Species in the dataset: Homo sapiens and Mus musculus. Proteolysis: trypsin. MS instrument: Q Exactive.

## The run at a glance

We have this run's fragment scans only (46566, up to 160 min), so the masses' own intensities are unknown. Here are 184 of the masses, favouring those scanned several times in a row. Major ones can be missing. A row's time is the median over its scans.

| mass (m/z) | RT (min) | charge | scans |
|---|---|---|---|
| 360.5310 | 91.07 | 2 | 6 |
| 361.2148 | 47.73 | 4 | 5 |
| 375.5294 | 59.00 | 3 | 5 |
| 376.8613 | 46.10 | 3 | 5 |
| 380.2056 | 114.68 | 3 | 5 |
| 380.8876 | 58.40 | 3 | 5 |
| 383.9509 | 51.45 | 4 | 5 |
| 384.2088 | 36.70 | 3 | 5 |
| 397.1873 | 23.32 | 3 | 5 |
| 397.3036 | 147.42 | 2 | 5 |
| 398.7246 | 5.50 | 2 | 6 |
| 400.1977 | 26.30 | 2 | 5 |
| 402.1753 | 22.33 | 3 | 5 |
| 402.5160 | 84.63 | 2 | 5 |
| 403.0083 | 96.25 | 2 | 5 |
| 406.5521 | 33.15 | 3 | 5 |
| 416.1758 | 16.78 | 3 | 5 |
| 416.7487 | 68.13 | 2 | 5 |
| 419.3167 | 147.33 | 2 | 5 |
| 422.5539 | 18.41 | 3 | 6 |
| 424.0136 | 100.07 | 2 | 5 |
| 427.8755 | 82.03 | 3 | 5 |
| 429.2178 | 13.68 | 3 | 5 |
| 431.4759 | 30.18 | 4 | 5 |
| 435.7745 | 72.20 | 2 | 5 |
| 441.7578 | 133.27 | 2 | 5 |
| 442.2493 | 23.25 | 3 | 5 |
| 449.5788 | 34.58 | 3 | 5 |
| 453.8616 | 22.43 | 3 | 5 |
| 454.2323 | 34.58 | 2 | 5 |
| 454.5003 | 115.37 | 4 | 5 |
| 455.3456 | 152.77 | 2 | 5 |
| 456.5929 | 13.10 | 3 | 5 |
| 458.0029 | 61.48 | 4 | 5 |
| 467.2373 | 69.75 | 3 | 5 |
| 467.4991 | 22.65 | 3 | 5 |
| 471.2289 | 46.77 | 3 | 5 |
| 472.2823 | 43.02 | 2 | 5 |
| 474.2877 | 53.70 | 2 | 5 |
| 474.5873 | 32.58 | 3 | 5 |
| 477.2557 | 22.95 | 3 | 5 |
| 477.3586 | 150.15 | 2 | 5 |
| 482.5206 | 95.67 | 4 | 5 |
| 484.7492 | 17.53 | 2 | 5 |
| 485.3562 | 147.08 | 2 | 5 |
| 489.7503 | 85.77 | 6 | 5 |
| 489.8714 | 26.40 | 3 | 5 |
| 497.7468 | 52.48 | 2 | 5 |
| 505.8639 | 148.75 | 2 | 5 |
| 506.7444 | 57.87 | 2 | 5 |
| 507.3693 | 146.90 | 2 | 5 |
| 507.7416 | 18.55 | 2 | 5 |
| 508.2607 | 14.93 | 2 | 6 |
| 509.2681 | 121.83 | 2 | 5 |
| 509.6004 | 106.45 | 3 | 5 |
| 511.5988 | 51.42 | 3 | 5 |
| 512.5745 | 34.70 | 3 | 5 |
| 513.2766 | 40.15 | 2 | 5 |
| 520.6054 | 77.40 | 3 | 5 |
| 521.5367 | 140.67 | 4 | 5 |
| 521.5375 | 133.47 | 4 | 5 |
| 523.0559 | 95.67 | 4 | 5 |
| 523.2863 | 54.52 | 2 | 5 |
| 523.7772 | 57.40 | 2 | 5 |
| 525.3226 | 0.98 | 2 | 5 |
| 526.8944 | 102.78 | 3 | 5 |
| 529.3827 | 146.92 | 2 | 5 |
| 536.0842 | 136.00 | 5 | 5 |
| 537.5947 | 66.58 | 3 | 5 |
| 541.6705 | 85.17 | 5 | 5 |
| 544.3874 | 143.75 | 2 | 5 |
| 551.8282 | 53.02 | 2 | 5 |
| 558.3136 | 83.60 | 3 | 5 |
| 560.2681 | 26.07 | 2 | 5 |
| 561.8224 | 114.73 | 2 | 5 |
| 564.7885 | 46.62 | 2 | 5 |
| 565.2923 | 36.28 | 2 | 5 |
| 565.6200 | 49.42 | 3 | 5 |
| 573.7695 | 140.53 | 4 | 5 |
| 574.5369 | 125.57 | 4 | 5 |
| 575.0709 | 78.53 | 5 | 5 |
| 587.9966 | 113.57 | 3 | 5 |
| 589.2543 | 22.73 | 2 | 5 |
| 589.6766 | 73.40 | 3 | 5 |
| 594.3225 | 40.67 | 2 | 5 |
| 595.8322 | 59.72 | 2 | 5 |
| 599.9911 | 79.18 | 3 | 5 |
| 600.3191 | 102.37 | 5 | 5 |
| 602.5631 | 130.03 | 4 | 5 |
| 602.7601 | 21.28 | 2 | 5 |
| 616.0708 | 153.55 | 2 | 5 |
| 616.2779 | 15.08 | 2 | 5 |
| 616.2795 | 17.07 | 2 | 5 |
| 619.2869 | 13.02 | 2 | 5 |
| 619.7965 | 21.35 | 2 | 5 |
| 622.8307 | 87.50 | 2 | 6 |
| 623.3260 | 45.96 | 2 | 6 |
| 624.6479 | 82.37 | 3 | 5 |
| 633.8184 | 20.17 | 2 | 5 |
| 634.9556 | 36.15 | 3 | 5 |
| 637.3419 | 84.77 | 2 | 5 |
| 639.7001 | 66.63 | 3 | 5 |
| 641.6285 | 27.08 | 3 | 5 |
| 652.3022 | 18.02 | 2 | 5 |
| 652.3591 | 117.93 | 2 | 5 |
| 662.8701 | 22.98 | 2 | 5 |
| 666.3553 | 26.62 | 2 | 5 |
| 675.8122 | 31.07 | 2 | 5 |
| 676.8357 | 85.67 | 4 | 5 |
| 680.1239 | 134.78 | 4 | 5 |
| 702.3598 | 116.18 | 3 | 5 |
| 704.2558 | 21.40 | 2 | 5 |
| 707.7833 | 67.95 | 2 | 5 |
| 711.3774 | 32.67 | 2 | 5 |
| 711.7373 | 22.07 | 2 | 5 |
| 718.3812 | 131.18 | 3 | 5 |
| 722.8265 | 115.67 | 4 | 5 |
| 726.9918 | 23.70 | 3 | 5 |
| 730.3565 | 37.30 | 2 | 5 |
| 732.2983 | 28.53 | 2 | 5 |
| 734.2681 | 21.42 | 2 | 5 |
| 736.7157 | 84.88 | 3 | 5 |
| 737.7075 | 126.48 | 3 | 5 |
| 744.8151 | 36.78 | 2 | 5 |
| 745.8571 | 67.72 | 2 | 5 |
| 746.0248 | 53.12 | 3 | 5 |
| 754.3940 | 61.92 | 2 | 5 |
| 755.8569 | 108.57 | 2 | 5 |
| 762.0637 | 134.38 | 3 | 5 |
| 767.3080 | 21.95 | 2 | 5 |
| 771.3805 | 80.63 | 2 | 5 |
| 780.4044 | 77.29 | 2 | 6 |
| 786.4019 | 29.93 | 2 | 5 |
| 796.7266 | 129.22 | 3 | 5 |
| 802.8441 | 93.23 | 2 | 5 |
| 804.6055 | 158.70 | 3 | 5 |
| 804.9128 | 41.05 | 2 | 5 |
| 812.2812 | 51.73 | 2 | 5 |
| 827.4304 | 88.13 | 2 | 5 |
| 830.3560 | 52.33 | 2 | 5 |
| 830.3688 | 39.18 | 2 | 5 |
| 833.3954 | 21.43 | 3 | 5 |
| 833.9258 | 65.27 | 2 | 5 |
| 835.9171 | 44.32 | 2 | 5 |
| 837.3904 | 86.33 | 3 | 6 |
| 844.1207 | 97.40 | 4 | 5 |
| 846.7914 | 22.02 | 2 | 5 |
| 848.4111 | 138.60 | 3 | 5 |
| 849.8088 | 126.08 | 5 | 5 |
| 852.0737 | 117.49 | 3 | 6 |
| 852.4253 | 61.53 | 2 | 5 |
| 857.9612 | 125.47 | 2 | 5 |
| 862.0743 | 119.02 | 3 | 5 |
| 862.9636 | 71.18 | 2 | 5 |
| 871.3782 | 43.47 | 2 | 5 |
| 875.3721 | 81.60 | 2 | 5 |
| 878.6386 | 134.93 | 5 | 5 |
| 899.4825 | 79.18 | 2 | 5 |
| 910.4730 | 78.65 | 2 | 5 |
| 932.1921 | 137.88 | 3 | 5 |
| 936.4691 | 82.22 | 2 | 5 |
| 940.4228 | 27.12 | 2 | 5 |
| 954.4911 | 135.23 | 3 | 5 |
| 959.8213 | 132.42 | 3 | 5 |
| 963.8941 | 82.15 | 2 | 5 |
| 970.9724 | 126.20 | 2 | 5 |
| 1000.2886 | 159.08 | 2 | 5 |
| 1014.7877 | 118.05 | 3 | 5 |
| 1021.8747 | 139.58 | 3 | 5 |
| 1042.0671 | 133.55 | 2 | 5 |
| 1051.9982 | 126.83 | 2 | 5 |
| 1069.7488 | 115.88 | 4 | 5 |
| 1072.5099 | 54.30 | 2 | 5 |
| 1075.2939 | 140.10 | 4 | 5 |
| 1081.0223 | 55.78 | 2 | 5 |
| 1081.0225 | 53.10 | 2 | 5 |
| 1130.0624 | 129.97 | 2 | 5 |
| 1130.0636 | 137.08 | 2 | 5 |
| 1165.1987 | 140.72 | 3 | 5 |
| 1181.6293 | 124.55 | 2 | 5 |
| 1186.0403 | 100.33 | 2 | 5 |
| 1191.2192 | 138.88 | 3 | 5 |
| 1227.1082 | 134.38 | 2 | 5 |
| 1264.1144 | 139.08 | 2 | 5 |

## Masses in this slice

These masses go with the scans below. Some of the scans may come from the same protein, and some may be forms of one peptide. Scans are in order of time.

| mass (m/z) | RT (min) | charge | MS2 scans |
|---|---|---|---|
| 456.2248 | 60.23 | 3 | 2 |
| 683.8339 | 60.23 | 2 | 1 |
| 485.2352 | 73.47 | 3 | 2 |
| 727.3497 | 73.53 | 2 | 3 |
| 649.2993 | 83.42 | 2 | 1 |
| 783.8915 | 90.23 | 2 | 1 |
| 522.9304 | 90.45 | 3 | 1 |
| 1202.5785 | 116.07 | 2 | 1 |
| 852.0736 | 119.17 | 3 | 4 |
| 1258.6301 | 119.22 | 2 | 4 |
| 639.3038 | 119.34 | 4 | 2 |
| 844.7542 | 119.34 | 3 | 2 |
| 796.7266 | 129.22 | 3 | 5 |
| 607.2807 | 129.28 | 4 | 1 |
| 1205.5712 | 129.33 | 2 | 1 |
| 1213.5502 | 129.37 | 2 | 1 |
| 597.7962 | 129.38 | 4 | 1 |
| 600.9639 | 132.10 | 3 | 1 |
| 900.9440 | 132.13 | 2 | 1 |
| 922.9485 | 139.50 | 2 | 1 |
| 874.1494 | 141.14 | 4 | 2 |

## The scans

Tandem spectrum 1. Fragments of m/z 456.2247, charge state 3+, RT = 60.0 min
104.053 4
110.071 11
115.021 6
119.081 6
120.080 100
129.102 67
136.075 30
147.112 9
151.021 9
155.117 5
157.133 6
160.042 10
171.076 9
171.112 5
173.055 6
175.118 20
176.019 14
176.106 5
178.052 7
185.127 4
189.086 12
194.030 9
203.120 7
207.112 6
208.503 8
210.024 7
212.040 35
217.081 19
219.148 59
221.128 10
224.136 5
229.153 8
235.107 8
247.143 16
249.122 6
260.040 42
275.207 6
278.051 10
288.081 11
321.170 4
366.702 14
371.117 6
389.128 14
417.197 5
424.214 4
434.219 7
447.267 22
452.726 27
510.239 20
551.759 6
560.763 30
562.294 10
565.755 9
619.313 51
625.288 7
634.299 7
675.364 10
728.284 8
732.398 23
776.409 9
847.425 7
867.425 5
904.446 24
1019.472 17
Putative IDs:
1. VFTDGDLGDSGKR (prob. 99%)
What each peak is:
m/z 175.118: y1
m/z 447.267: y4
m/z 224.136: y4(2+)
m/z 562.294: y5
m/z 619.313: y6
m/z 732.398: y7
m/z 366.702: y7(2+)
m/z 847.425: y8
m/z 424.214: y8(2+)
m/z 904.446: y9
m/z 452.726: y9(2+)
m/z 1019.472: y10
m/z 510.239: y10(2+)
m/z 560.763: y11(2+)
m/z 634.299: y12(2+)
m/z 247.143: b2
m/z 551.759: y11-18(2+)
m/z 625.288: y12-18(2+)
m/z 219.148: a2
m/z 171.112: internal-LG
m/z 173.055: internal-DG
m/z 189.086: internal-TD-28
m/z 217.081: internal-TD
m/z 221.128: internal-FT-28
m/z 249.122: internal-FT
m/z 288.081: internal-DGD
m/z 389.128: internal-TDGD
m/z 120.080: immonium F

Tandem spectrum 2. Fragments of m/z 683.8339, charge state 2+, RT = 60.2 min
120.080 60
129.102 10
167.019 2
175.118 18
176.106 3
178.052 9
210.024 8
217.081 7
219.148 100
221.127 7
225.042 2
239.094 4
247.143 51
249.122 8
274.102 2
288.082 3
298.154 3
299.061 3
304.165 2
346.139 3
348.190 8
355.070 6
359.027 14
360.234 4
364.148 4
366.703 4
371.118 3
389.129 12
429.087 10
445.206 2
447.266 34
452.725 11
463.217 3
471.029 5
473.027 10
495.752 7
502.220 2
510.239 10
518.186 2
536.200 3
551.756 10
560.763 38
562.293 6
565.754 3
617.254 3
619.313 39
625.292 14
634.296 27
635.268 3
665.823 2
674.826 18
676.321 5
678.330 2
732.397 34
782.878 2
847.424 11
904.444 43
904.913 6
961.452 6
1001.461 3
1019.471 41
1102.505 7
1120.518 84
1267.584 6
The same neutral mass as scan 1, in a different charge state and at about the same time. Recurring here: scan 1's y7(2+), y8, y9, y9(2+), y10, y10(2+), y11(2+) and y12(2+).
Putative IDs:
1. VFTDGDLGDSGKR (prob. 99%)
What each peak is:
m/z 175.118: y1
m/z 360.234: y3
m/z 447.266: y4
m/z 562.293: y5
m/z 619.313: y6
m/z 732.397: y7
m/z 366.703: y7(2+)
m/z 847.424: y8
m/z 904.444: y9
m/z 452.725: y9(2+)
m/z 1019.471: y10
m/z 510.239: y10(2+)
m/z 1120.518: y11
m/z 560.763: y11(2+)
m/z 1267.584: y12
m/z 634.296: y12(2+)
m/z 247.143: b2
m/z 348.190: b3
m/z 463.217: b4
m/z 635.268: b6
m/z 1001.461: y10-18
m/z 1102.505: y11-18
m/z 551.756: y11-18(2+)
m/z 625.292: y12-18(2+)
m/z 445.206: b4-18
m/z 617.254: b6-18
m/z 219.148: a2
m/z 674.826: parent-18(2+)
m/z 217.081: internal-TD
m/z 221.127: internal-FT-28
m/z 249.122: internal-FT
m/z 274.102: internal-TDG
m/z 288.082: internal-DGD
m/z 346.139: internal-FTD-18
m/z 364.148: internal-FTD
m/z 389.129: internal-TDGD
m/z 120.080: immonium F

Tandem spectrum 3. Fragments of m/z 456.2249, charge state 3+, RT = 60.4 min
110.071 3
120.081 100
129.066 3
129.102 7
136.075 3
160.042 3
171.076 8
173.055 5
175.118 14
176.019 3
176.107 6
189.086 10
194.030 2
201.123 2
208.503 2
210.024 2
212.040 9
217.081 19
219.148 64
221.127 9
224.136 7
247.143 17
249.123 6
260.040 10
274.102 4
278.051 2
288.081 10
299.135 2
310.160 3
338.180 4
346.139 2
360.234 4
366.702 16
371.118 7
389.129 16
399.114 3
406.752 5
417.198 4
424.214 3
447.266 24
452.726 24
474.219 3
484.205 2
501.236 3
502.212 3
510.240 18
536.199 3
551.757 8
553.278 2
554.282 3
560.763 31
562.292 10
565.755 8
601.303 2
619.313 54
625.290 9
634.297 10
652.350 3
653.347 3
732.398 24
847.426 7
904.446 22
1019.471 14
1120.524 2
The same neutral mass as scan 2, in a different charge state and at about the same time. The peaks in common include scan 2's y8, y9, y9(2+), y10, y10(2+), y11, y11(2+) and y12(2+).
Putative IDs:
1. VFTDGDLGDSGKR (prob. 99%)
What each peak is:
m/z 175.118: y1
m/z 360.234: y3
m/z 447.266: y4
m/z 224.136: y4(2+)
m/z 562.292: y5
m/z 619.313: y6
m/z 310.160: y6(2+)
m/z 732.398: y7
m/z 366.702: y7(2+)
m/z 847.426: y8
m/z 424.214: y8(2+)
m/z 904.446: y9
m/z 452.726: y9(2+)
m/z 1019.471: y10
m/z 510.240: y10(2+)
m/z 1120.524: y11
m/z 560.763: y11(2+)
m/z 634.297: y12(2+)
m/z 247.143: b2
m/z 601.303: y6-18
m/z 501.236: y10-18(2+)
m/z 551.757: y11-18(2+)
m/z 625.290: y12-18(2+)
m/z 219.148: a2
m/z 173.055: internal-DG
m/z 189.086: internal-TD-28
m/z 217.081: internal-TD
m/z 221.127: internal-FT-28
m/z 249.123: internal-FT
m/z 274.102: internal-TDG
m/z 288.081: internal-DGD
m/z 389.129: internal-TDGD
m/z 120.081: immonium F

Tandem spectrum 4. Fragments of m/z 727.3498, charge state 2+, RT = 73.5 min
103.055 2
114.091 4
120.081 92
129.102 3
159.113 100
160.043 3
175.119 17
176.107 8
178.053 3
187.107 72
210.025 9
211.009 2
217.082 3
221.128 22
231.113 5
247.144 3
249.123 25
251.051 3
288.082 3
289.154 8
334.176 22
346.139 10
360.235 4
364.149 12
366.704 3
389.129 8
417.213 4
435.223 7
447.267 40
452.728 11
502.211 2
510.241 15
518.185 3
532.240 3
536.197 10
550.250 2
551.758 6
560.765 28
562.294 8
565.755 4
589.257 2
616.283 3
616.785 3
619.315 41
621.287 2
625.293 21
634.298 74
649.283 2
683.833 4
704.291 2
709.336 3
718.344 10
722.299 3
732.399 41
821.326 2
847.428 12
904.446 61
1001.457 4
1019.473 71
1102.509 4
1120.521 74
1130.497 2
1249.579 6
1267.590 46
Against scan 2, the neutral mass is about 87.03 Da heavier. Shared peaks include that scan's y9, y9(2+), y10, y10(2+), y11, y11(2+), y12 and y12(2+). Shifted by that mass: that scan's b2 to 334.176 (b3 here), b3 to 435.223 (b4 here), b4 to 550.250 (b5 here), b6 to 722.299 (b7 here).
Putative IDs:
1. SVFTDGDLGDSGKR (prob. 99%)
What each peak is:
m/z 175.119: y1
m/z 360.235: y3
m/z 447.267: y4
m/z 562.294: y5
m/z 619.315: y6
m/z 732.399: y7
m/z 366.704: y7(2+)
m/z 847.428: y8
m/z 904.446: y9
m/z 452.728: y9(2+)
m/z 1019.473: y10
m/z 510.241: y10(2+)
m/z 1120.521: y11
m/z 560.765: y11(2+)
m/z 1267.590: y12
m/z 634.298: y12(2+)
m/z 683.833: y13(2+)
m/z 187.107: b2
m/z 334.176: b3
m/z 435.223: b4
m/z 550.250: b5
m/z 722.299: b7
m/z 1001.457: y10-18
m/z 1102.509: y11-18
m/z 551.758: y11-18(2+)
m/z 1249.579: y12-18
m/z 625.293: y12-18(2+)
m/z 417.213: b4-18
m/z 532.240: b5-18
m/z 589.257: b6-18
m/z 704.291: b7-18
m/z 159.113: a2
m/z 718.344: parent-18(2+)
m/z 217.082: internal-TD
m/z 221.128: internal-FT-28
m/z 231.113: internal-FT-18
m/z 247.144: internal-VF
m/z 249.123: internal-FT
m/z 288.082: internal-DGD
m/z 346.139: internal-FTD-18
m/z 364.149: internal-FTD
m/z 389.129: internal-TDGD
m/z 120.081: immonium F

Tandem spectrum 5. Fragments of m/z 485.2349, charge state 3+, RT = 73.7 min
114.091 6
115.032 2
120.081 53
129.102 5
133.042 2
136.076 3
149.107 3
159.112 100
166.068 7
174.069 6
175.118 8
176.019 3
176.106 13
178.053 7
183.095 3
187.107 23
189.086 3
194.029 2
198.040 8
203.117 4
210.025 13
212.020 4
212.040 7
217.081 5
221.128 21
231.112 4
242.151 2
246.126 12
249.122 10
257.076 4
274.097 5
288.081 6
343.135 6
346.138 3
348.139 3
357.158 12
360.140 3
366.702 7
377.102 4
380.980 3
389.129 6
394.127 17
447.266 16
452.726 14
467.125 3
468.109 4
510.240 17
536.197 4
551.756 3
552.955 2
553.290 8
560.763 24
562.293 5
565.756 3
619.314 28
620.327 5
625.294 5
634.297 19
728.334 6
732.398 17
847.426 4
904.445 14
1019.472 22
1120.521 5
The same neutral mass as scan 4, in a different charge state and at about the same time. Recurring here: that scan's y8, y9, y9(2+), y10, y10(2+), y11, y11(2+) and y12(2+).
Putative IDs:
1. SVFTDGDLGDSGKR (prob. 99%)
What each peak is:
m/z 175.118: y1
m/z 447.266: y4
m/z 562.293: y5
m/z 619.314: y6
m/z 732.398: y7
m/z 366.702: y7(2+)
m/z 847.426: y8
m/z 904.445: y9
m/z 452.726: y9(2+)
m/z 1019.472: y10
m/z 510.240: y10(2+)
m/z 1120.521: y11
m/z 560.763: y11(2+)
m/z 634.297: y12(2+)
m/z 187.107: b2
m/z 551.756: y11-18(2+)
m/z 625.294: y12-18(2+)
m/z 159.112: a2
m/z 189.086: internal-TD-28
m/z 217.081: internal-TD
m/z 221.128: internal-FT-28
m/z 231.112: internal-FT-18
m/z 249.122: internal-FT
m/z 288.081: internal-DGD
m/z 389.129: internal-TDGD
m/z 120.081: immonium F

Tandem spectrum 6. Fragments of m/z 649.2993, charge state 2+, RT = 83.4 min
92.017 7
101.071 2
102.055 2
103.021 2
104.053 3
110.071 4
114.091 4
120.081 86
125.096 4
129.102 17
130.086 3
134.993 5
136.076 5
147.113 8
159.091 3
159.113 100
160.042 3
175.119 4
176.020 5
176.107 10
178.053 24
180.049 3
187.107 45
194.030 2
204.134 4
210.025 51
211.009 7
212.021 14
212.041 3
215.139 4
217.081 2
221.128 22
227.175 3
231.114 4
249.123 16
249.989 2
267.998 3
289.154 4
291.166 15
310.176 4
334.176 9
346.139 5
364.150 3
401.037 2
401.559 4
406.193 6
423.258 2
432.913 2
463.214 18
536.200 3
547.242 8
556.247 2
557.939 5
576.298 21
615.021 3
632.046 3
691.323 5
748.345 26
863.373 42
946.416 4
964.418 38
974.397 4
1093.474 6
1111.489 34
Compared with scan 5, this peptide measures about 156.10 Da lighter. Shared peaks include scan 5's b2. Shifted by that mass: scan 5's y4 to 291.166 (y3 here), y5 to 406.193 (y4 here), y6 to 463.214 (y5 here), y7 to 576.298 (y6 here), y8 to 691.323 (y7 here).
Putative IDs:
1. SVFTDGDLGDSGK (prob. 99%)
What each peak is:
m/z 147.113: y1
m/z 204.134: y2
m/z 291.166: y3
m/z 406.193: y4
m/z 463.214: y5
m/z 576.298: y6
m/z 691.323: y7
m/z 748.345: y8
m/z 863.373: y9
m/z 964.418: y10
m/z 1111.489: y11
m/z 556.247: y11(2+)
m/z 187.107: b2
m/z 334.176: b3
m/z 129.102: y1-18
m/z 130.086: y1-17
m/z 946.416: y10-18
m/z 1093.474: y11-18
m/z 547.242: y11-18(2+)
m/z 159.113: a2
m/z 217.081: internal-TD
m/z 221.128: internal-FT-28
m/z 231.114: internal-FT-18
m/z 249.123: internal-FT
m/z 346.139: internal-FTD-18
m/z 364.150: internal-FTD
m/z 120.081: immonium F

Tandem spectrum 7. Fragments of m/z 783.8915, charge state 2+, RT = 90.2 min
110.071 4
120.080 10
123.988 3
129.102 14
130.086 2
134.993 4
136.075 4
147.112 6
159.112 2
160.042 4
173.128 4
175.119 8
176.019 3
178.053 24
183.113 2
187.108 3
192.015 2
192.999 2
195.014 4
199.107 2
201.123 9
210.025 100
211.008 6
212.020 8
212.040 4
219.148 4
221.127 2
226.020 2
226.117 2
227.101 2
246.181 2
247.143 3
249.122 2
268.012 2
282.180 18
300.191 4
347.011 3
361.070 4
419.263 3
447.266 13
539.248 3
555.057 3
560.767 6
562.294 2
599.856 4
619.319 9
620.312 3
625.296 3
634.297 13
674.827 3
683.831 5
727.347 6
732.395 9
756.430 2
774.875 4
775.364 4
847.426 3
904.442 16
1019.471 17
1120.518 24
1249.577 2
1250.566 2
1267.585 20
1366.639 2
Relative to scan 4, the neutral mass is about 113.08 Da heavier. Recurring here: that scan's y7, y8, y9, y10, y11(2+), y12, y12(2+) and y13(2+). Shifted by that mass: scan 4's b2 to 300.191 (b3 here), b3 to 447.266 (b4 here).
Putative IDs:
1. LSVFTDGDLGDSGKR (prob. 99%)
What each peak is:
m/z 175.119: y1
m/z 562.294: y5
m/z 619.319: y6
m/z 732.395: y7
m/z 847.426: y8
m/z 904.442: y9
m/z 1019.471: y10
m/z 560.767: y11(2+)
m/z 1267.585: y12
m/z 634.297: y12(2+)
m/z 1366.639: y13
m/z 683.831: y13(2+)
m/z 727.347: y14(2+)
m/z 201.123: b2
m/z 300.191: b3
m/z 447.266: b4
m/z 1120.518: b11
m/z 1249.577: y12-18
m/z 1250.566: y12-17
m/z 625.296: y12-18(2+)
m/z 674.827: y13-18(2+)
m/z 183.113: b2-18
m/z 282.180: b3-18
m/z 173.128: a2
m/z 419.263: a4
m/z 774.875: parent-18(2+)
m/z 775.364: parent-17(2+)
m/z 159.112: internal-SV-28
m/z 187.108: internal-SV
m/z 219.148: internal-VF-28
m/z 221.127: internal-FT-28
m/z 247.143: internal-VF
m/z 249.122: internal-FT
m/z 120.080: immonium F

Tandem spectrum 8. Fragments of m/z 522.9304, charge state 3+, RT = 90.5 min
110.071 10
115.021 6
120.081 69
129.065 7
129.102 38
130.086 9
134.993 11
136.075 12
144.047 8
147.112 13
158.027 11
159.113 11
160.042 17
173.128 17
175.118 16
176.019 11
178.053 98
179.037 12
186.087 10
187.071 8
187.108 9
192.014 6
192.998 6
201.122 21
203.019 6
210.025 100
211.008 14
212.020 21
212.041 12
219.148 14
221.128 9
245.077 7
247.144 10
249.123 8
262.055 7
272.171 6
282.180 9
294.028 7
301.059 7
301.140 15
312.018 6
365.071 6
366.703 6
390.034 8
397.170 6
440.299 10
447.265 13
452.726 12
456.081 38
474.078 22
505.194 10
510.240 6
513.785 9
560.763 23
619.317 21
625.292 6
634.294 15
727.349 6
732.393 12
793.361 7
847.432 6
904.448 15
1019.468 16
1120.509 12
Same neutral mass as scan 7, at another charge and at about the same time. The peaks in common include that scan's y6, y7, y8, y9, y10, y11(2+), y12(2+) and y14(2+).
Putative IDs:
1. LSVFTDGDLGDSGKR (prob. 99%)
What each peak is:
m/z 175.118: y1
m/z 619.317: y6
m/z 732.393: y7
m/z 366.703: y7(2+)
m/z 847.432: y8
m/z 904.448: y9
m/z 452.726: y9(2+)
m/z 1019.468: y10
m/z 510.240: y10(2+)
m/z 560.763: y11(2+)
m/z 634.294: y12(2+)
m/z 727.349: y14(2+)
m/z 201.122: b2
m/z 447.265: b4
m/z 1120.509: b11
m/z 625.292: y12-18(2+)
m/z 282.180: b3-18
m/z 173.128: a2
m/z 120.081: immonium F

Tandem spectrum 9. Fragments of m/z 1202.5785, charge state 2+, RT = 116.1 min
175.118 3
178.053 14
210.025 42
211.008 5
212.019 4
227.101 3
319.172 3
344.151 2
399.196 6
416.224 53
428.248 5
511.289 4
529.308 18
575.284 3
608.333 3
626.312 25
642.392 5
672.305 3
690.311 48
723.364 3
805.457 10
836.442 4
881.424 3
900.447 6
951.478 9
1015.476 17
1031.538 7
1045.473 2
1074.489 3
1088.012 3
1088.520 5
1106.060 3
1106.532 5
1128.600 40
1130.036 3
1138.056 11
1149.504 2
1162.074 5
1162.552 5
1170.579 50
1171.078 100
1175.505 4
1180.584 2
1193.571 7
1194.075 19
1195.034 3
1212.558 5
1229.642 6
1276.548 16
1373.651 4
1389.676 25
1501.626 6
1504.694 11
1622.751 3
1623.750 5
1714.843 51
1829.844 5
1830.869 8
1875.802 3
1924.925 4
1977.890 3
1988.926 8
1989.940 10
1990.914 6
Putative IDs:
1. KGLEM(ox)DPIDC(cam)TPPEYILPGSR (prob. 99%)
What each peak is:
m/z 175.118: y1
m/z 319.172: y3
m/z 416.224: y4
m/z 529.308: y5
m/z 642.392: y6
m/z 805.457: y7
m/z 1128.600: y10
m/z 1229.642: y11
m/z 1389.676: y12
m/z 1504.694: y13
m/z 1714.843: y15
m/z 428.248: b4
m/z 575.284: b5
m/z 690.311: b6
m/z 900.447: b8
m/z 1015.476: b9
m/z 1175.505: b10
m/z 1276.548: b11
m/z 1988.926: b17
m/z 399.196: y4-17
m/z 511.289: b5-64
m/z 626.312: b6-64
m/z 672.305: b6-18
m/z 723.364: b7-64
m/z 836.442: b8-64
m/z 951.478: b9-64
m/z 1212.558: b11-64
m/z 1924.925: b17-64
m/z 1170.579: parent-64(2+)
m/z 1193.571: parent-18(2+)
m/z 227.101: internal-PE
m/z 1171.078: parent-64(2+) isotope
m/z 1194.075: parent-18(2+) isotope
m/z 1989.940: b17 isotope

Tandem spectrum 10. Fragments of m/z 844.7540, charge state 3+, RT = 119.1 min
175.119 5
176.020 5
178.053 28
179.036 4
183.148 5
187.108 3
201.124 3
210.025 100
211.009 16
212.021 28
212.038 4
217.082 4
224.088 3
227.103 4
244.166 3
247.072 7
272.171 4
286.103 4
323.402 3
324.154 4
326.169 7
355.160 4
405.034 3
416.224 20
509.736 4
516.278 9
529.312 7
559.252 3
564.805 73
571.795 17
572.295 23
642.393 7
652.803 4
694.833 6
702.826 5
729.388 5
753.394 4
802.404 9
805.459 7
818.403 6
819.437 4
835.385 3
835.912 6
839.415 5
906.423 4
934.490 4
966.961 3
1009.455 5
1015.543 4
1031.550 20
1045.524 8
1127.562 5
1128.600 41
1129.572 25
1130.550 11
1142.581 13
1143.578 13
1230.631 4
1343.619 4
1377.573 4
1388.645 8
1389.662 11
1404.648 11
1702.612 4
Compared with scan 9, the neutral mass is about 128.10 Da heavier. The peaks in common include scan 9's y1, y4, y5, y6, y7, y10 and y12. Moved by the same mass: that scan's b6 to 818.403 (b7 here), b9 to 1143.578 (b10 here), b11 to 1404.648 (b12 here).
Putative IDs:
1. KKGLEM(ox)DPIDC(cam)TPPEYILPGSR (prob. 90%)
What each peak is:
m/z 175.119: y1
m/z 416.224: y4
m/z 529.312: y5
m/z 642.393: y6
m/z 805.459: y7
m/z 934.490: y8
m/z 1031.550: y9
m/z 516.278: y9(2+)
m/z 1128.600: y10
m/z 564.805: y10(2+)
m/z 1389.662: y12
m/z 818.403: b7
m/z 1143.578: b10
m/z 572.295: b10(2+)
m/z 1404.648: b12
m/z 702.826: b12(2+)
m/z 906.423: y16-18(2+)
m/z 227.103: internal-PE
m/z 324.154: internal-PPE
m/z 326.169: internal-DPI

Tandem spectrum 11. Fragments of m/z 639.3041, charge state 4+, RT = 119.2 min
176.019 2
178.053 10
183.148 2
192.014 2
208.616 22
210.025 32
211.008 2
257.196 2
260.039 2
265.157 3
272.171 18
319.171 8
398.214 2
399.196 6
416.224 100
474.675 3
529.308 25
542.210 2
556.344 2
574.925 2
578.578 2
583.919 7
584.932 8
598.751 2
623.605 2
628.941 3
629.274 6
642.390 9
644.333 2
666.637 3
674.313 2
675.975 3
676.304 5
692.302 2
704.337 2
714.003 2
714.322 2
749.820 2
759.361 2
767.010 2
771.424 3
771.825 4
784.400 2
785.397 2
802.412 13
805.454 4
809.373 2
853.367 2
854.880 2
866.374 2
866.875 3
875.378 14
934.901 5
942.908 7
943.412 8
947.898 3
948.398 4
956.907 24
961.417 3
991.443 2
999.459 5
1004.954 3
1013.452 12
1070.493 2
Putative IDs:
1. KKGLEMDPIDC(cam)TPPEYILPGSR and a calcium ion in place of two protons (+37.947 Da), position not fixed by the fragments (prob. 40%)
2. none of these (prob. 60%)
What each peak is:
m/z 319.171: y3
m/z 416.224: y4
m/z 208.616: y4(2+)
m/z 529.308: y5
m/z 265.157: y5(2+)
m/z 642.390: y6
m/z 805.454: y7
m/z 771.825: y13(2+)
m/z 809.373: y21(3+)
m/z 257.196: b2
m/z 556.344: b5
m/z 802.412: b7
m/z 875.378: b15(2+)
m/z 583.919: b15(3+)
m/z 956.907: b16(2+)
m/z 1013.452: b17(2+)
m/z 675.975: b17(3+)
m/z 398.214: y4-18
m/z 399.196: y4-17
m/z 784.400: b7-18
m/z 866.374: b15-18(2+)
m/z 947.898: b16-18(2+)
m/z 948.398: b16-17(2+)
m/z 676.304: b17(3+) isotope
m/z 866.875: b15-18(2+) isotope

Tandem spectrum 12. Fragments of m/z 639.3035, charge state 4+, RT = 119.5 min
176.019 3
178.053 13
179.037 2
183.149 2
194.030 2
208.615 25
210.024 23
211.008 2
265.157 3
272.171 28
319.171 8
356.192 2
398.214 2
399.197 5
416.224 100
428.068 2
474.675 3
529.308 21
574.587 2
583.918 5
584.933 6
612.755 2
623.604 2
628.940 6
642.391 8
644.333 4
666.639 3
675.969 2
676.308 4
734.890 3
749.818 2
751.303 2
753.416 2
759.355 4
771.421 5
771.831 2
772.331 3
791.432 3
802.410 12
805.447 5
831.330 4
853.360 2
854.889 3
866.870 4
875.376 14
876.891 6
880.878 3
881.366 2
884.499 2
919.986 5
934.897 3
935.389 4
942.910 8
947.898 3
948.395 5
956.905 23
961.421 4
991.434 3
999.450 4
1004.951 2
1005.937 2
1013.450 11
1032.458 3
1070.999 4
Putative IDs:
1. KKGLEMDPIDC(cam)TPPEYILPGSR plus a calcium ion in place of two protons (+37.947 Da), site not determined (prob. 40%)
2. none of these (prob. 60%)
What each peak is:
m/z 319.171: y3
m/z 416.224: y4
m/z 208.615: y4(2+)
m/z 529.308: y5
m/z 265.157: y5(2+)
m/z 642.391: y6
m/z 805.447: y7
m/z 771.831: y13(2+)
m/z 876.891: y15(2+)
m/z 802.410: b7
m/z 875.376: b15(2+)
m/z 583.918: b15(3+)
m/z 956.905: b16(2+)
m/z 1013.450: b17(2+)
m/z 675.969: b17(3+)
m/z 398.214: y4-18
m/z 399.197: y4-17
m/z 866.870: b15-17(2+)
m/z 947.898: b16-18(2+)
m/z 948.395: b16-17(2+)
m/z 676.308: b17(3+) isotope
m/z 772.331: y13(2+) isotope

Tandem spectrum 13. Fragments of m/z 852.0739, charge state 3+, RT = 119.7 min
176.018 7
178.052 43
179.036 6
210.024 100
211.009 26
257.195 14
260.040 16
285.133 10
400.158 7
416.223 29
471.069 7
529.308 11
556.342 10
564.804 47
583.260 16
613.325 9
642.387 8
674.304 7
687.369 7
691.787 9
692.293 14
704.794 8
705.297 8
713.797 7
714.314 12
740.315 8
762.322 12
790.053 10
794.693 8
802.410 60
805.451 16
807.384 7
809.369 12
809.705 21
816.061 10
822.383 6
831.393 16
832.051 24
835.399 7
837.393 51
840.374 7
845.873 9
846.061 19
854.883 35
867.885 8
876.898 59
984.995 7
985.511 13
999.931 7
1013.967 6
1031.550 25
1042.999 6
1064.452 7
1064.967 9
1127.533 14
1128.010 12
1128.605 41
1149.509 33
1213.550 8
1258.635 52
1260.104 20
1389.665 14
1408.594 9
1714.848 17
Against scan 10, the neutral mass is about 21.96 Da heavier. Recurring here: scan 10's y4, y5, y6, y7, y9, y10, y10(2+) and y12. Shifted by that mass, divided by the ion's charge: that scan's b12(2+) to 713.797.
Putative IDs:
1. KKGLEMDPIDC(cam)TPPEYILPGSR plus a calcium ion in place of two protons (+37.947 Da), site not determined (prob. 90%)
What each peak is:
m/z 416.223: y4
m/z 529.308: y5
m/z 642.387: y6
m/z 805.451: y7
m/z 1031.550: y9
m/z 1128.605: y10
m/z 564.804: y10(2+)
m/z 1389.665: y12
m/z 1714.848: y15
m/z 999.931: y17(2+)
m/z 1064.452: y18(2+)
m/z 1149.509: y20(2+)
m/z 1213.550: y21(2+)
m/z 809.369: y21(3+)
m/z 257.195: b2
m/z 556.342: b5
m/z 583.260: b10(2+)
m/z 713.797: b12(2+)
m/z 762.322: b13(2+)
m/z 1408.594: b12-18
m/z 704.794: b12-18(2+)
m/z 705.297: b12-17(2+)
m/z 846.061: parent-18(3+)
m/z 809.705: y21(3+) isotope

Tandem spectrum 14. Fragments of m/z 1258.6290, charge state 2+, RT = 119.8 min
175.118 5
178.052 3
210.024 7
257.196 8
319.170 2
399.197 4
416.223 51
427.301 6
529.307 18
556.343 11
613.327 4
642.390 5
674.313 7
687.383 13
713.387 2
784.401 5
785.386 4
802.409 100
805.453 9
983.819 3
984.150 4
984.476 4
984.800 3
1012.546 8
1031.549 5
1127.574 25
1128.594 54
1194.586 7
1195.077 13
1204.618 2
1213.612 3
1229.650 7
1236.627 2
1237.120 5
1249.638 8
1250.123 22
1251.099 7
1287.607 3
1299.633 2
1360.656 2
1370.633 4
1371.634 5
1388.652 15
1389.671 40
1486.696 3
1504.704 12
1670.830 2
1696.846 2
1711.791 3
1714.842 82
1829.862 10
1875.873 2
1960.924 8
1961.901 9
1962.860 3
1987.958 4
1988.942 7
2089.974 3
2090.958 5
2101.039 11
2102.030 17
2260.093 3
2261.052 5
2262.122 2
Relative to scan 10, this peptide measures about 16.00 Da lighter. Shared peaks include scan 10's y1, y4, y5, y6, y7, y9, y10 and y12. Moved by the same mass: that scan's b7 to 802.409, b10 to 1127.574, b12 to 1388.652.
Putative IDs:
1. KKGLEMDPIDC(cam)TPPEYILPGSR (prob. 99%)
What each peak is:
m/z 175.118: y1
m/z 319.170: y3
m/z 416.223: y4
m/z 529.307: y5
m/z 642.390: y6
m/z 805.453: y7
m/z 1031.549: y9
m/z 1128.594: y10
m/z 1229.650: y11
m/z 1389.671: y12
m/z 1504.704: y13
m/z 1714.842: y15
m/z 1829.862: y16
m/z 1960.924: y17
m/z 1194.586: y21(2+)
m/z 257.196: b2
m/z 427.301: b4
m/z 556.343: b5
m/z 687.383: b6
m/z 802.409: b7
m/z 1012.546: b9
m/z 1127.574: b10
m/z 1287.607: b11
m/z 1388.652: b12
m/z 1711.791: b15
m/z 1987.958: b17
m/z 2101.039: b18
m/z 399.197: y4-17
m/z 1486.696: y13-18
m/z 784.401: b7-18
m/z 785.386: b7-17
m/z 1370.633: b12-18
m/z 1371.634: b12-17
m/z 1360.656: a12
m/z 1250.123: parent-17(2+)
m/z 713.387: internal-PPEYIL
m/z 1195.077: y21(2+) isotope
m/z 2102.030: b18 isotope

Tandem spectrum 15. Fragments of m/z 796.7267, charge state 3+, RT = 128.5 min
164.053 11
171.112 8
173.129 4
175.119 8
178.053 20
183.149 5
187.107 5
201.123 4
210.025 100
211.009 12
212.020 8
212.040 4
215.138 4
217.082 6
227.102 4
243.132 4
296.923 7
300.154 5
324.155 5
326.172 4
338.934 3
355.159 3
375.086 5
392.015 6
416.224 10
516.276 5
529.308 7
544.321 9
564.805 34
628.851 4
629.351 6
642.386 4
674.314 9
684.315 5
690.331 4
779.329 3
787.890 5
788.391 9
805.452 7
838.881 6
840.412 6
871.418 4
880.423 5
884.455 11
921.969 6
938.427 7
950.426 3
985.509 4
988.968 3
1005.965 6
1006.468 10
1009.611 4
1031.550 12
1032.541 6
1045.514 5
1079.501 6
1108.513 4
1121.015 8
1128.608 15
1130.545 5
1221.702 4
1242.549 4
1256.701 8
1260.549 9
Against scan 9, this peptide measures about 15.98 Da lighter. Recurring here: that scan's y1, y4, y5, y6, y7 and y10. Moved by the same mass: that scan's b6 to 674.314, b8 to 884.455, b11 to 1260.549.
Putative IDs:
1. KGLEMDPIDC(cam)TPPEYILPGSR (prob. 99%)
What each peak is:
m/z 175.119: y1
m/z 416.224: y4
m/z 529.308: y5
m/z 642.386: y6
m/z 805.452: y7
m/z 1031.550: y9
m/z 516.276: y9(2+)
m/z 1128.608: y10
m/z 564.805: y10(2+)
m/z 1130.545: y20(2+)
m/z 674.314: b6
m/z 884.455: b8
m/z 1260.549: b11
m/z 1242.549: b11-18
m/z 300.154: internal-GLE
m/z 324.155: internal-PPE
m/z 326.172: internal-DPI

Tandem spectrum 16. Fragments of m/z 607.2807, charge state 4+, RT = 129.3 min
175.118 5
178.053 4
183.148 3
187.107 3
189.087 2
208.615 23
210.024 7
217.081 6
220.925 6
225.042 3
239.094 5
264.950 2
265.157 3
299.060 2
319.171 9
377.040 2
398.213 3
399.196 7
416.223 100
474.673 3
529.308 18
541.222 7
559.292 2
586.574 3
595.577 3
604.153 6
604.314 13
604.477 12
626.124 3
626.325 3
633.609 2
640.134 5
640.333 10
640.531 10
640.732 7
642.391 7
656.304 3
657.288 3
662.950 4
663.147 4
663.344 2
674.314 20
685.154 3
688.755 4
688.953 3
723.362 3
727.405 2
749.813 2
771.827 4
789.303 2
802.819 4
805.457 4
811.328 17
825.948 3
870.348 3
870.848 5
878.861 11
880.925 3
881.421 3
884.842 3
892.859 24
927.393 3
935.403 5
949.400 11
Putative IDs:
1. KGLEMDPIDC(cam)TPPEYILPGSR with a calcium ion in place of two protons (+37.947 Da) (unlocalised) (prob. 40%)
2. none of these (prob. 60%)
What each peak is:
m/z 175.118: y1
m/z 319.171: y3
m/z 416.223: y4
m/z 208.615: y4(2+)
m/z 529.308: y5
m/z 265.157: y5(2+)
m/z 642.391: y6
m/z 805.457: y7
m/z 771.827: y13(2+)
m/z 559.292: b5
m/z 674.314: b6
m/z 811.328: b14(2+)
m/z 892.859: b15(2+)
m/z 949.400: b16(2+)
m/z 398.213: y4-18
m/z 399.196: y4-17
m/z 656.304: b6-18
m/z 657.288: b6-17
m/z 802.819: b14-17(2+)

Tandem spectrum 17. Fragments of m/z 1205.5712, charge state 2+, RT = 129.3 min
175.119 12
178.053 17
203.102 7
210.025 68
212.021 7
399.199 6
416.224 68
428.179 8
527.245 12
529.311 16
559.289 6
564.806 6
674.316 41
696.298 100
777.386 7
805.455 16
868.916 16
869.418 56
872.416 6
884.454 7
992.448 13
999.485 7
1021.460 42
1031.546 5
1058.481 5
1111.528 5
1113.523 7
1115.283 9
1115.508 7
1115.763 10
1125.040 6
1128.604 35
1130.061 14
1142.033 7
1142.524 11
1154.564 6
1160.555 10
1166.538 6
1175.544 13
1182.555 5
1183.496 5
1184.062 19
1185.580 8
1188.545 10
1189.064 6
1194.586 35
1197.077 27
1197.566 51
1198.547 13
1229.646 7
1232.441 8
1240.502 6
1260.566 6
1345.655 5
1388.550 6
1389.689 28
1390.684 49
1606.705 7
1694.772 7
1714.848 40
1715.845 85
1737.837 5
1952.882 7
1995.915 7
Compared with scan 15, this peptide measures about 21.97 Da heavier. Shared peaks include scan 15's y1, y4, y5, y7, y9, y10 and y10(2+). Moved by the same mass: that scan's b6 to 696.298.
Putative IDs:
1. KGLEMDPIDC(cam)TPPEYILPGSR + a sodium ion in place of a proton (+21.982 Da) (site open) (prob. 90%)
What each peak is:
m/z 175.119: y1
m/z 416.224: y4
m/z 529.311: y5
m/z 805.455: y7
m/z 1031.546: y9
m/z 1128.604: y10
m/z 564.806: y10(2+)
m/z 1229.646: y11
m/z 1389.689: y12
m/z 1714.848: y15
m/z 559.289: b5
m/z 696.298: b6
m/z 1021.460: b9
m/z 399.199: y4-17

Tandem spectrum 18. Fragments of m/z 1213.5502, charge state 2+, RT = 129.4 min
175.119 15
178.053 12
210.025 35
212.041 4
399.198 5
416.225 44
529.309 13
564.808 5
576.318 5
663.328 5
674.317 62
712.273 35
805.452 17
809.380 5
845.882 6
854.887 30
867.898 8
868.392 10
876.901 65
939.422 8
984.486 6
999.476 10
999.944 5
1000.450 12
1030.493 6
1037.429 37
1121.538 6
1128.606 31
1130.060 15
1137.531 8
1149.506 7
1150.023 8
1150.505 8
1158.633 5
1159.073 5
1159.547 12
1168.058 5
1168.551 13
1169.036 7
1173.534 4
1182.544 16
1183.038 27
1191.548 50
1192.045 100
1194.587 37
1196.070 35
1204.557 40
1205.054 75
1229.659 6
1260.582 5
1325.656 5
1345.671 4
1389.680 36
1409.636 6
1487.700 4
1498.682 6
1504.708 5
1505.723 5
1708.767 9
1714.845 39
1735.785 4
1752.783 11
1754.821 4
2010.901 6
Relative to scan 15, this peptide measures about 37.93 Da heavier. The peaks in common include scan 15's y1, y4, y5, y7, y10 and y10(2+). Moved by the same mass, divided by the ion's charge: that scan's y20(2+) to 1149.506.
Putative IDs:
1. KGLEMDPIDC(cam)TPPEYILPGSR with a calcium ion in place of two protons (+37.947 Da); the site is not settled (prob. 90%)
What each peak is:
m/z 175.119: y1
m/z 416.225: y4
m/z 529.309: y5
m/z 805.452: y7
m/z 1128.606: y10
m/z 564.808: y10(2+)
m/z 1229.659: y11
m/z 1389.680: y12
m/z 1504.708: y13
m/z 1714.845: y15
m/z 999.944: y17(2+)
m/z 1149.506: y20(2+)
m/z 712.273: b6
m/z 1037.429: b9
m/z 2010.901: b17
m/z 399.198: y4-17
m/z 1204.557: parent-18(2+)
m/z 1205.054: parent-17(2+)
m/z 1505.723: y13 isotope

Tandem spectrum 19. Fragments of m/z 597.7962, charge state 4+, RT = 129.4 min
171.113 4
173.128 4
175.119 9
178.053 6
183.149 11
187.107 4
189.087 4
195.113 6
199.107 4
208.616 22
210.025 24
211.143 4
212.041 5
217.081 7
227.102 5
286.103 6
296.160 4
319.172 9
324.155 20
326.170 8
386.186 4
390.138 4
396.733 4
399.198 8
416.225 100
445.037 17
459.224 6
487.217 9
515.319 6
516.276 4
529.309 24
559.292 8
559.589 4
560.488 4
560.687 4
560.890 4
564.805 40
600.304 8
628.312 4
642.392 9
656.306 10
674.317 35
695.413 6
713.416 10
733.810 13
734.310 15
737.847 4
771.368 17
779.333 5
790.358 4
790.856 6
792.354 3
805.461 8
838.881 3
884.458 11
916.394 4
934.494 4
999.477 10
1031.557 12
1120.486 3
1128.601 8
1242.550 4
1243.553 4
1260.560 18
The same neutral mass as scan 15, in a different charge state. Shared peaks include scan 15's y4, y5, y6, y7, y9, y9(2+), y10 and y10(2+).
Putative IDs:
1. KGLEMDPIDC(cam)TPPEYILPGSR (prob. 99%)
What each peak is:
m/z 175.119: y1
m/z 319.172: y3
m/z 416.225: y4
m/z 208.616: y4(2+)
m/z 529.309: y5
m/z 642.392: y6
m/z 805.461: y7
m/z 934.494: y8
m/z 1031.557: y9
m/z 516.276: y9(2+)
m/z 1128.601: y10
m/z 564.805: y10(2+)
m/z 559.292: b5
m/z 674.317: b6
m/z 771.368: b7
m/z 386.186: b7(2+)
m/z 884.458: b8
m/z 999.477: b9
m/z 1260.560: b11
m/z 792.354: b14(2+)
m/z 399.198: y4-17
m/z 656.306: b6-18
m/z 1242.550: b11-18
m/z 171.113: internal-GL
m/z 183.149: internal-PI-28
m/z 195.113: internal-PP
m/z 199.107: internal-TP
m/z 211.143: internal-PI
m/z 227.102: internal-PE
m/z 296.160: internal-TPP
m/z 324.155: internal-PPE
m/z 326.170: internal-DPI
m/z 487.217: internal-PPEY
m/z 600.304: internal-PPEYI
m/z 1243.553: b11-18 isotope

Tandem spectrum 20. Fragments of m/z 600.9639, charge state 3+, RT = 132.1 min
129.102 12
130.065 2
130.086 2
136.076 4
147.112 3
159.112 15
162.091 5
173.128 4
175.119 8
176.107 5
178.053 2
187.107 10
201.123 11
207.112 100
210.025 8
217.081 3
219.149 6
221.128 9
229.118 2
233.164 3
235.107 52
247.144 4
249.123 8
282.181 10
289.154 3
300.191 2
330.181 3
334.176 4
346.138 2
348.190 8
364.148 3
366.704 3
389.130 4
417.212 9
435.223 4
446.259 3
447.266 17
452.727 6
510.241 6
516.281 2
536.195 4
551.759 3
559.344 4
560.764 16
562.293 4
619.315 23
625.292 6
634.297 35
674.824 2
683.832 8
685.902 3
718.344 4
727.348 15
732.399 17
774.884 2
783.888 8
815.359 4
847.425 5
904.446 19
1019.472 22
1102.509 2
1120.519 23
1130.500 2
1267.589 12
Against scan 8, this peptide measures about 234.10 Da heavier. Shared peaks include scan 8's y8, y9, y9(2+), y10, y10(2+), y11(2+), y12(2+) and y14(2+). Shifted by that mass: that scan's b2 to 435.223 (b4 here).
Putative IDs:
1. SFLSVFTDGDLGDSGKR (prob. 99%)
What each peak is:
m/z 175.119: y1
m/z 447.266: y4
m/z 562.293: y5
m/z 619.315: y6
m/z 732.399: y7
m/z 366.704: y7(2+)
m/z 847.425: y8
m/z 904.446: y9
m/z 452.727: y9(2+)
m/z 1019.472: y10
m/z 510.241: y10(2+)
m/z 1120.519: y11
m/z 560.764: y11(2+)
m/z 1267.589: y12
m/z 634.297: y12(2+)
m/z 683.832: y13(2+)
m/z 727.348: y14(2+)
m/z 783.888: y15(2+)
m/z 235.107: b2
m/z 348.190: b3
m/z 435.223: b4
m/z 1102.509: y11-18
m/z 551.759: y11-18(2+)
m/z 625.292: y12-18(2+)
m/z 674.824: y13-18(2+)
m/z 718.344: y14-18(2+)
m/z 774.884: y15-18(2+)
m/z 330.181: b3-18
m/z 417.212: b4-18
m/z 516.281: b5-18
m/z 207.112: a2
m/z 159.112: internal-SV-28
m/z 173.128: internal-LS-28
m/z 187.107: internal-SV
m/z 201.123: internal-LS
m/z 217.081: internal-TD
m/z 219.149: internal-VF-28
m/z 221.128: internal-FT-28
m/z 229.118: internal-DL
m/z 247.144: internal-VF
m/z 249.123: internal-FT
m/z 282.181: internal-LSV-18
m/z 300.191: internal-LSV
m/z 334.176: internal-SVF
m/z 346.138: internal-FTD-18
m/z 364.148: internal-FTD
m/z 389.130: internal-TDGD

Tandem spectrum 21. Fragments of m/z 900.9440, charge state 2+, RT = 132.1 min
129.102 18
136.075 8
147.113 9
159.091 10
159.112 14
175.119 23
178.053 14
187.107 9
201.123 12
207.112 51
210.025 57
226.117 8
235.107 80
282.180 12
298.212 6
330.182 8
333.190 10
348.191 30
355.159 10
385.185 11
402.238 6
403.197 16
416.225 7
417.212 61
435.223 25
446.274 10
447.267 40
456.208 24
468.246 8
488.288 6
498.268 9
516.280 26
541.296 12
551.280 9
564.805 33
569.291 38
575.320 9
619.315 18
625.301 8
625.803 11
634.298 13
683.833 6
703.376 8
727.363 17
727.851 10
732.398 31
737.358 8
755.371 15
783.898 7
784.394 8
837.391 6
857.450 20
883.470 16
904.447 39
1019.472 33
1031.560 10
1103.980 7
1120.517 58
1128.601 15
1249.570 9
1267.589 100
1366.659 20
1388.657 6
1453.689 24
The same neutral mass as scan 20, in a different charge state and at about the same time. Recurring here: scan 20's y7, y9, y10, y11, y12, y12(2+), y13(2+) and y15(2+).
Putative IDs:
1. SFLSVFTDGDLGDSGKR (prob. 99%)
What each peak is:
m/z 175.119: y1
m/z 447.267: y4
m/z 619.315: y6
m/z 732.398: y7
m/z 904.447: y9
m/z 1019.472: y10
m/z 1120.517: y11
m/z 1267.589: y12
m/z 634.298: y12(2+)
m/z 1366.659: y13
m/z 683.833: y13(2+)
m/z 1453.689: y14
m/z 783.898: y15(2+)
m/z 235.107: b2
m/z 348.191: b3
m/z 435.223: b4
m/z 1249.570: y12-18
m/z 330.182: b3-18
m/z 417.212: b4-18
m/z 516.280: b5-18
m/z 207.112: a2
m/z 159.112: internal-SV-28
m/z 187.107: internal-SV
m/z 201.123: internal-LS
m/z 784.394: y15(2+) isotope

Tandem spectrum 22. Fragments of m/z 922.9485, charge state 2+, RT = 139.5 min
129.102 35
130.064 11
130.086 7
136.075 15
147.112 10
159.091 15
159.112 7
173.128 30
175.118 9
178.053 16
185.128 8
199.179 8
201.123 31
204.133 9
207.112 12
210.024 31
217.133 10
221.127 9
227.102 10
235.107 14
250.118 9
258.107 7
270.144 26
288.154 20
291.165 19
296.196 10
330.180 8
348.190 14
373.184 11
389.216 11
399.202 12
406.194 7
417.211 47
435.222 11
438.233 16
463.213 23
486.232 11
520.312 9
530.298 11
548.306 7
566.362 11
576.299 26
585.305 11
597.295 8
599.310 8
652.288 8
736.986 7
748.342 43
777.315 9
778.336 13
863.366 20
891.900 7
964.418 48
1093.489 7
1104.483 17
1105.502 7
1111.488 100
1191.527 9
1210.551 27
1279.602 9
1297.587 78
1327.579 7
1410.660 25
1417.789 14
Compared with scan 6, the neutral mass is about 547.30 Da heavier. Recurring here: scan 6's y3, y4, y5, y6, y8, y9, y10 and y11.
Putative IDs:
1. SLSFLSVFTDGDLGDSGK (prob. 99%)
What each peak is:
m/z 147.112: y1
m/z 204.133: y2
m/z 291.165: y3
m/z 406.194: y4
m/z 463.213: y5
m/z 576.299: y6
m/z 748.342: y8
m/z 863.366: y9
m/z 964.418: y10
m/z 1111.488: y11
m/z 1210.551: y12
m/z 1297.587: y13
m/z 1410.660: y14
m/z 201.123: b2
m/z 288.154: b3
m/z 435.222: b4
m/z 548.306: b5
m/z 129.102: y1-18
m/z 130.086: y1-17
m/z 1093.489: y11-18
m/z 270.144: b3-18
m/z 417.211: b4-18
m/z 530.298: b5-18
m/z 173.128: a2
m/z 520.312: a5
m/z 207.112: internal-SF-28
m/z 235.107: internal-SF
m/z 330.180: internal-LSF-18
m/z 348.190: internal-LSF

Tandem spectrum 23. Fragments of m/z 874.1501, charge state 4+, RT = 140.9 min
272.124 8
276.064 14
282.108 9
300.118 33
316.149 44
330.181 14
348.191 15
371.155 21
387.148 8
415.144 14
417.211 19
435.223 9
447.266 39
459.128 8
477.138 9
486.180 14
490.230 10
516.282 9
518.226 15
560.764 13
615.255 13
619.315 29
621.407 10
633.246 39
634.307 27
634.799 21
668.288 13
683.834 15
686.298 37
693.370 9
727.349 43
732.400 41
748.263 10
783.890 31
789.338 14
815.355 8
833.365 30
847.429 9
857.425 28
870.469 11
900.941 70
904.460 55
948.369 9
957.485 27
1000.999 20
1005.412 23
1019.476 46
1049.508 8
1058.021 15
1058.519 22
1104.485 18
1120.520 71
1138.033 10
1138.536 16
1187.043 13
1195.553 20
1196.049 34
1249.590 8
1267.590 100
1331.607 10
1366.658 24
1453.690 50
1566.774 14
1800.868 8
Against scan 21, the neutral mass is about 1692.70 Da heavier. Shared peaks include that scan's y7, y10, y11, y12, y13, y13(2+), y14 and y15(2+).
Putative IDs:
1. SLDPSDAFN(deam)GVDC(cam)NSLSFLSVFTDGDLGDSGKR (prob. 95%)
What each peak is:
m/z 447.266: y4
m/z 619.315: y6
m/z 732.400: y7
m/z 847.429: y8
m/z 1019.476: y10
m/z 1120.520: y11
m/z 560.764: y11(2+)
m/z 1267.590: y12
m/z 1366.658: y13
m/z 683.834: y13(2+)
m/z 1453.690: y14
m/z 727.349: y14(2+)
m/z 1566.774: y15
m/z 783.890: y15(2+)
m/z 857.425: y16(2+)
m/z 1800.868: y17
m/z 900.941: y17(2+)
m/z 957.485: y18(2+)
m/z 1000.999: y19(2+)
m/z 1058.021: y20(2+)
m/z 1138.033: y21(2+)
m/z 1195.553: y22(2+)
m/z 316.149: b3
m/z 615.255: b6
m/z 686.298: b7
m/z 833.365: b8
m/z 1005.412: b10
m/z 1104.485: b11
m/z 1249.590: y12-18
m/z 1049.508: y20-17(2+)
m/z 1187.043: y22-17(2+)
m/z 668.288: b7-18
m/z 815.355: b8-18
m/z 272.124: internal-N(deam)GV
m/z 276.064: internal-DC(cam)
m/z 282.108: internal-DPS-18
m/z 300.118: internal-DPS
m/z 330.181: internal-LSF-18
m/z 348.191: internal-LSF
m/z 371.155: internal-PSDA
m/z 387.148: internal-N(deam)GVD
m/z 415.144: internal-DPSD
m/z 435.223: internal-SLSF
m/z 477.138: internal-DC(cam)NS
m/z 518.226: internal-PSDAF
m/z 633.246: internal-PSDAFN(deam)
m/z 1058.519: y20(2+) isotope
m/z 1138.536: y21(2+) isotope
m/z 1196.049: y22(2+) isotope

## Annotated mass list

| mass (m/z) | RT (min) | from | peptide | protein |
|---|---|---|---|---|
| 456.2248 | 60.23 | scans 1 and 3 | VFTDGDLGDSGKR | Cluh |
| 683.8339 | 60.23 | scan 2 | VFTDGDLGDSGKR | Cluh |
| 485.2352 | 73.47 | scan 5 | SVFTDGDLGDSGKR | Cluh |
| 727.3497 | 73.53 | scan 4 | SVFTDGDLGDSGKR | Cluh |
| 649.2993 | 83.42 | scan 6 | SVFTDGDLGDSGK | Cluh |
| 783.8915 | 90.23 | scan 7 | LSVFTDGDLGDSGKR | Cluh |
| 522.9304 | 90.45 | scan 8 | LSVFTDGDLGDSGKR | Cluh |
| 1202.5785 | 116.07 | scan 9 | KGLEM(ox)DPIDC(cam)TPPEYILPGSR | Cluh |
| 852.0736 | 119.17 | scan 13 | KKGLEMDPIDC(cam)TPPEYILPGSR and a calcium ion in place of two protons (+37.947 Da), position not fixed by the fragments | Cluh |
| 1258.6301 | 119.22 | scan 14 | KKGLEMDPIDC(cam)TPPEYILPGSR | Cluh |
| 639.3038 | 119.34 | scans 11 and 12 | KKGLEMDPIDC(cam)TPPEYILPGSR plus a calcium ion in place of two protons (+37.947 Da), site not determined (only a guess) | Cluh, if the peptide is right |
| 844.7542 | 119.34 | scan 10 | KKGLEM(ox)DPIDC(cam)TPPEYILPGSR | Cluh |
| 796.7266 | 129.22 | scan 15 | KGLEMDPIDC(cam)TPPEYILPGSR | Cluh |
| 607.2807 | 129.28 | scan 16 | KGLEMDPIDC(cam)TPPEYILPGSR + a calcium ion in place of two protons (+37.947 Da) (site open) (only a guess) | Cluh, if the peptide is right |
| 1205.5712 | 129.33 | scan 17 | KGLEMDPIDC(cam)TPPEYILPGSR with a sodium ion in place of a proton (+21.982 Da); the site is not settled | Cluh |
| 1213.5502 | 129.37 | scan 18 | KGLEMDPIDC(cam)TPPEYILPGSR and a calcium ion in place of two protons (+37.947 Da), position not fixed by the fragments | Cluh |
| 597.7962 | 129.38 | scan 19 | KGLEMDPIDC(cam)TPPEYILPGSR | Cluh |
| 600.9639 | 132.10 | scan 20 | SFLSVFTDGDLGDSGKR | Cluh |
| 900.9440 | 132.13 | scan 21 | SFLSVFTDGDLGDSGKR | Cluh |
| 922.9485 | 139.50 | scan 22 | SLSFLSVFTDGDLGDSGK | Cluh |
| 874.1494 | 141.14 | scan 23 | SLDPSDAFN(deam)GVDC(cam)NSLSFLSVFTDGDLGDSGKR | Cluh |

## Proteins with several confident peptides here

- Scans 1, 2, 3, 4, 5, 6, 7, 8, 9, 10, 13, 14, 15, 17, 18, 19, 20, 21, 22 and 23: 9 peptides of Clustered mitochondria protein homolog (Cluh, Q5SW19, Mus musculus). These scans cover residues 141-195 of its 1315 residues. Scans 11, 12 and 16 may belong here too.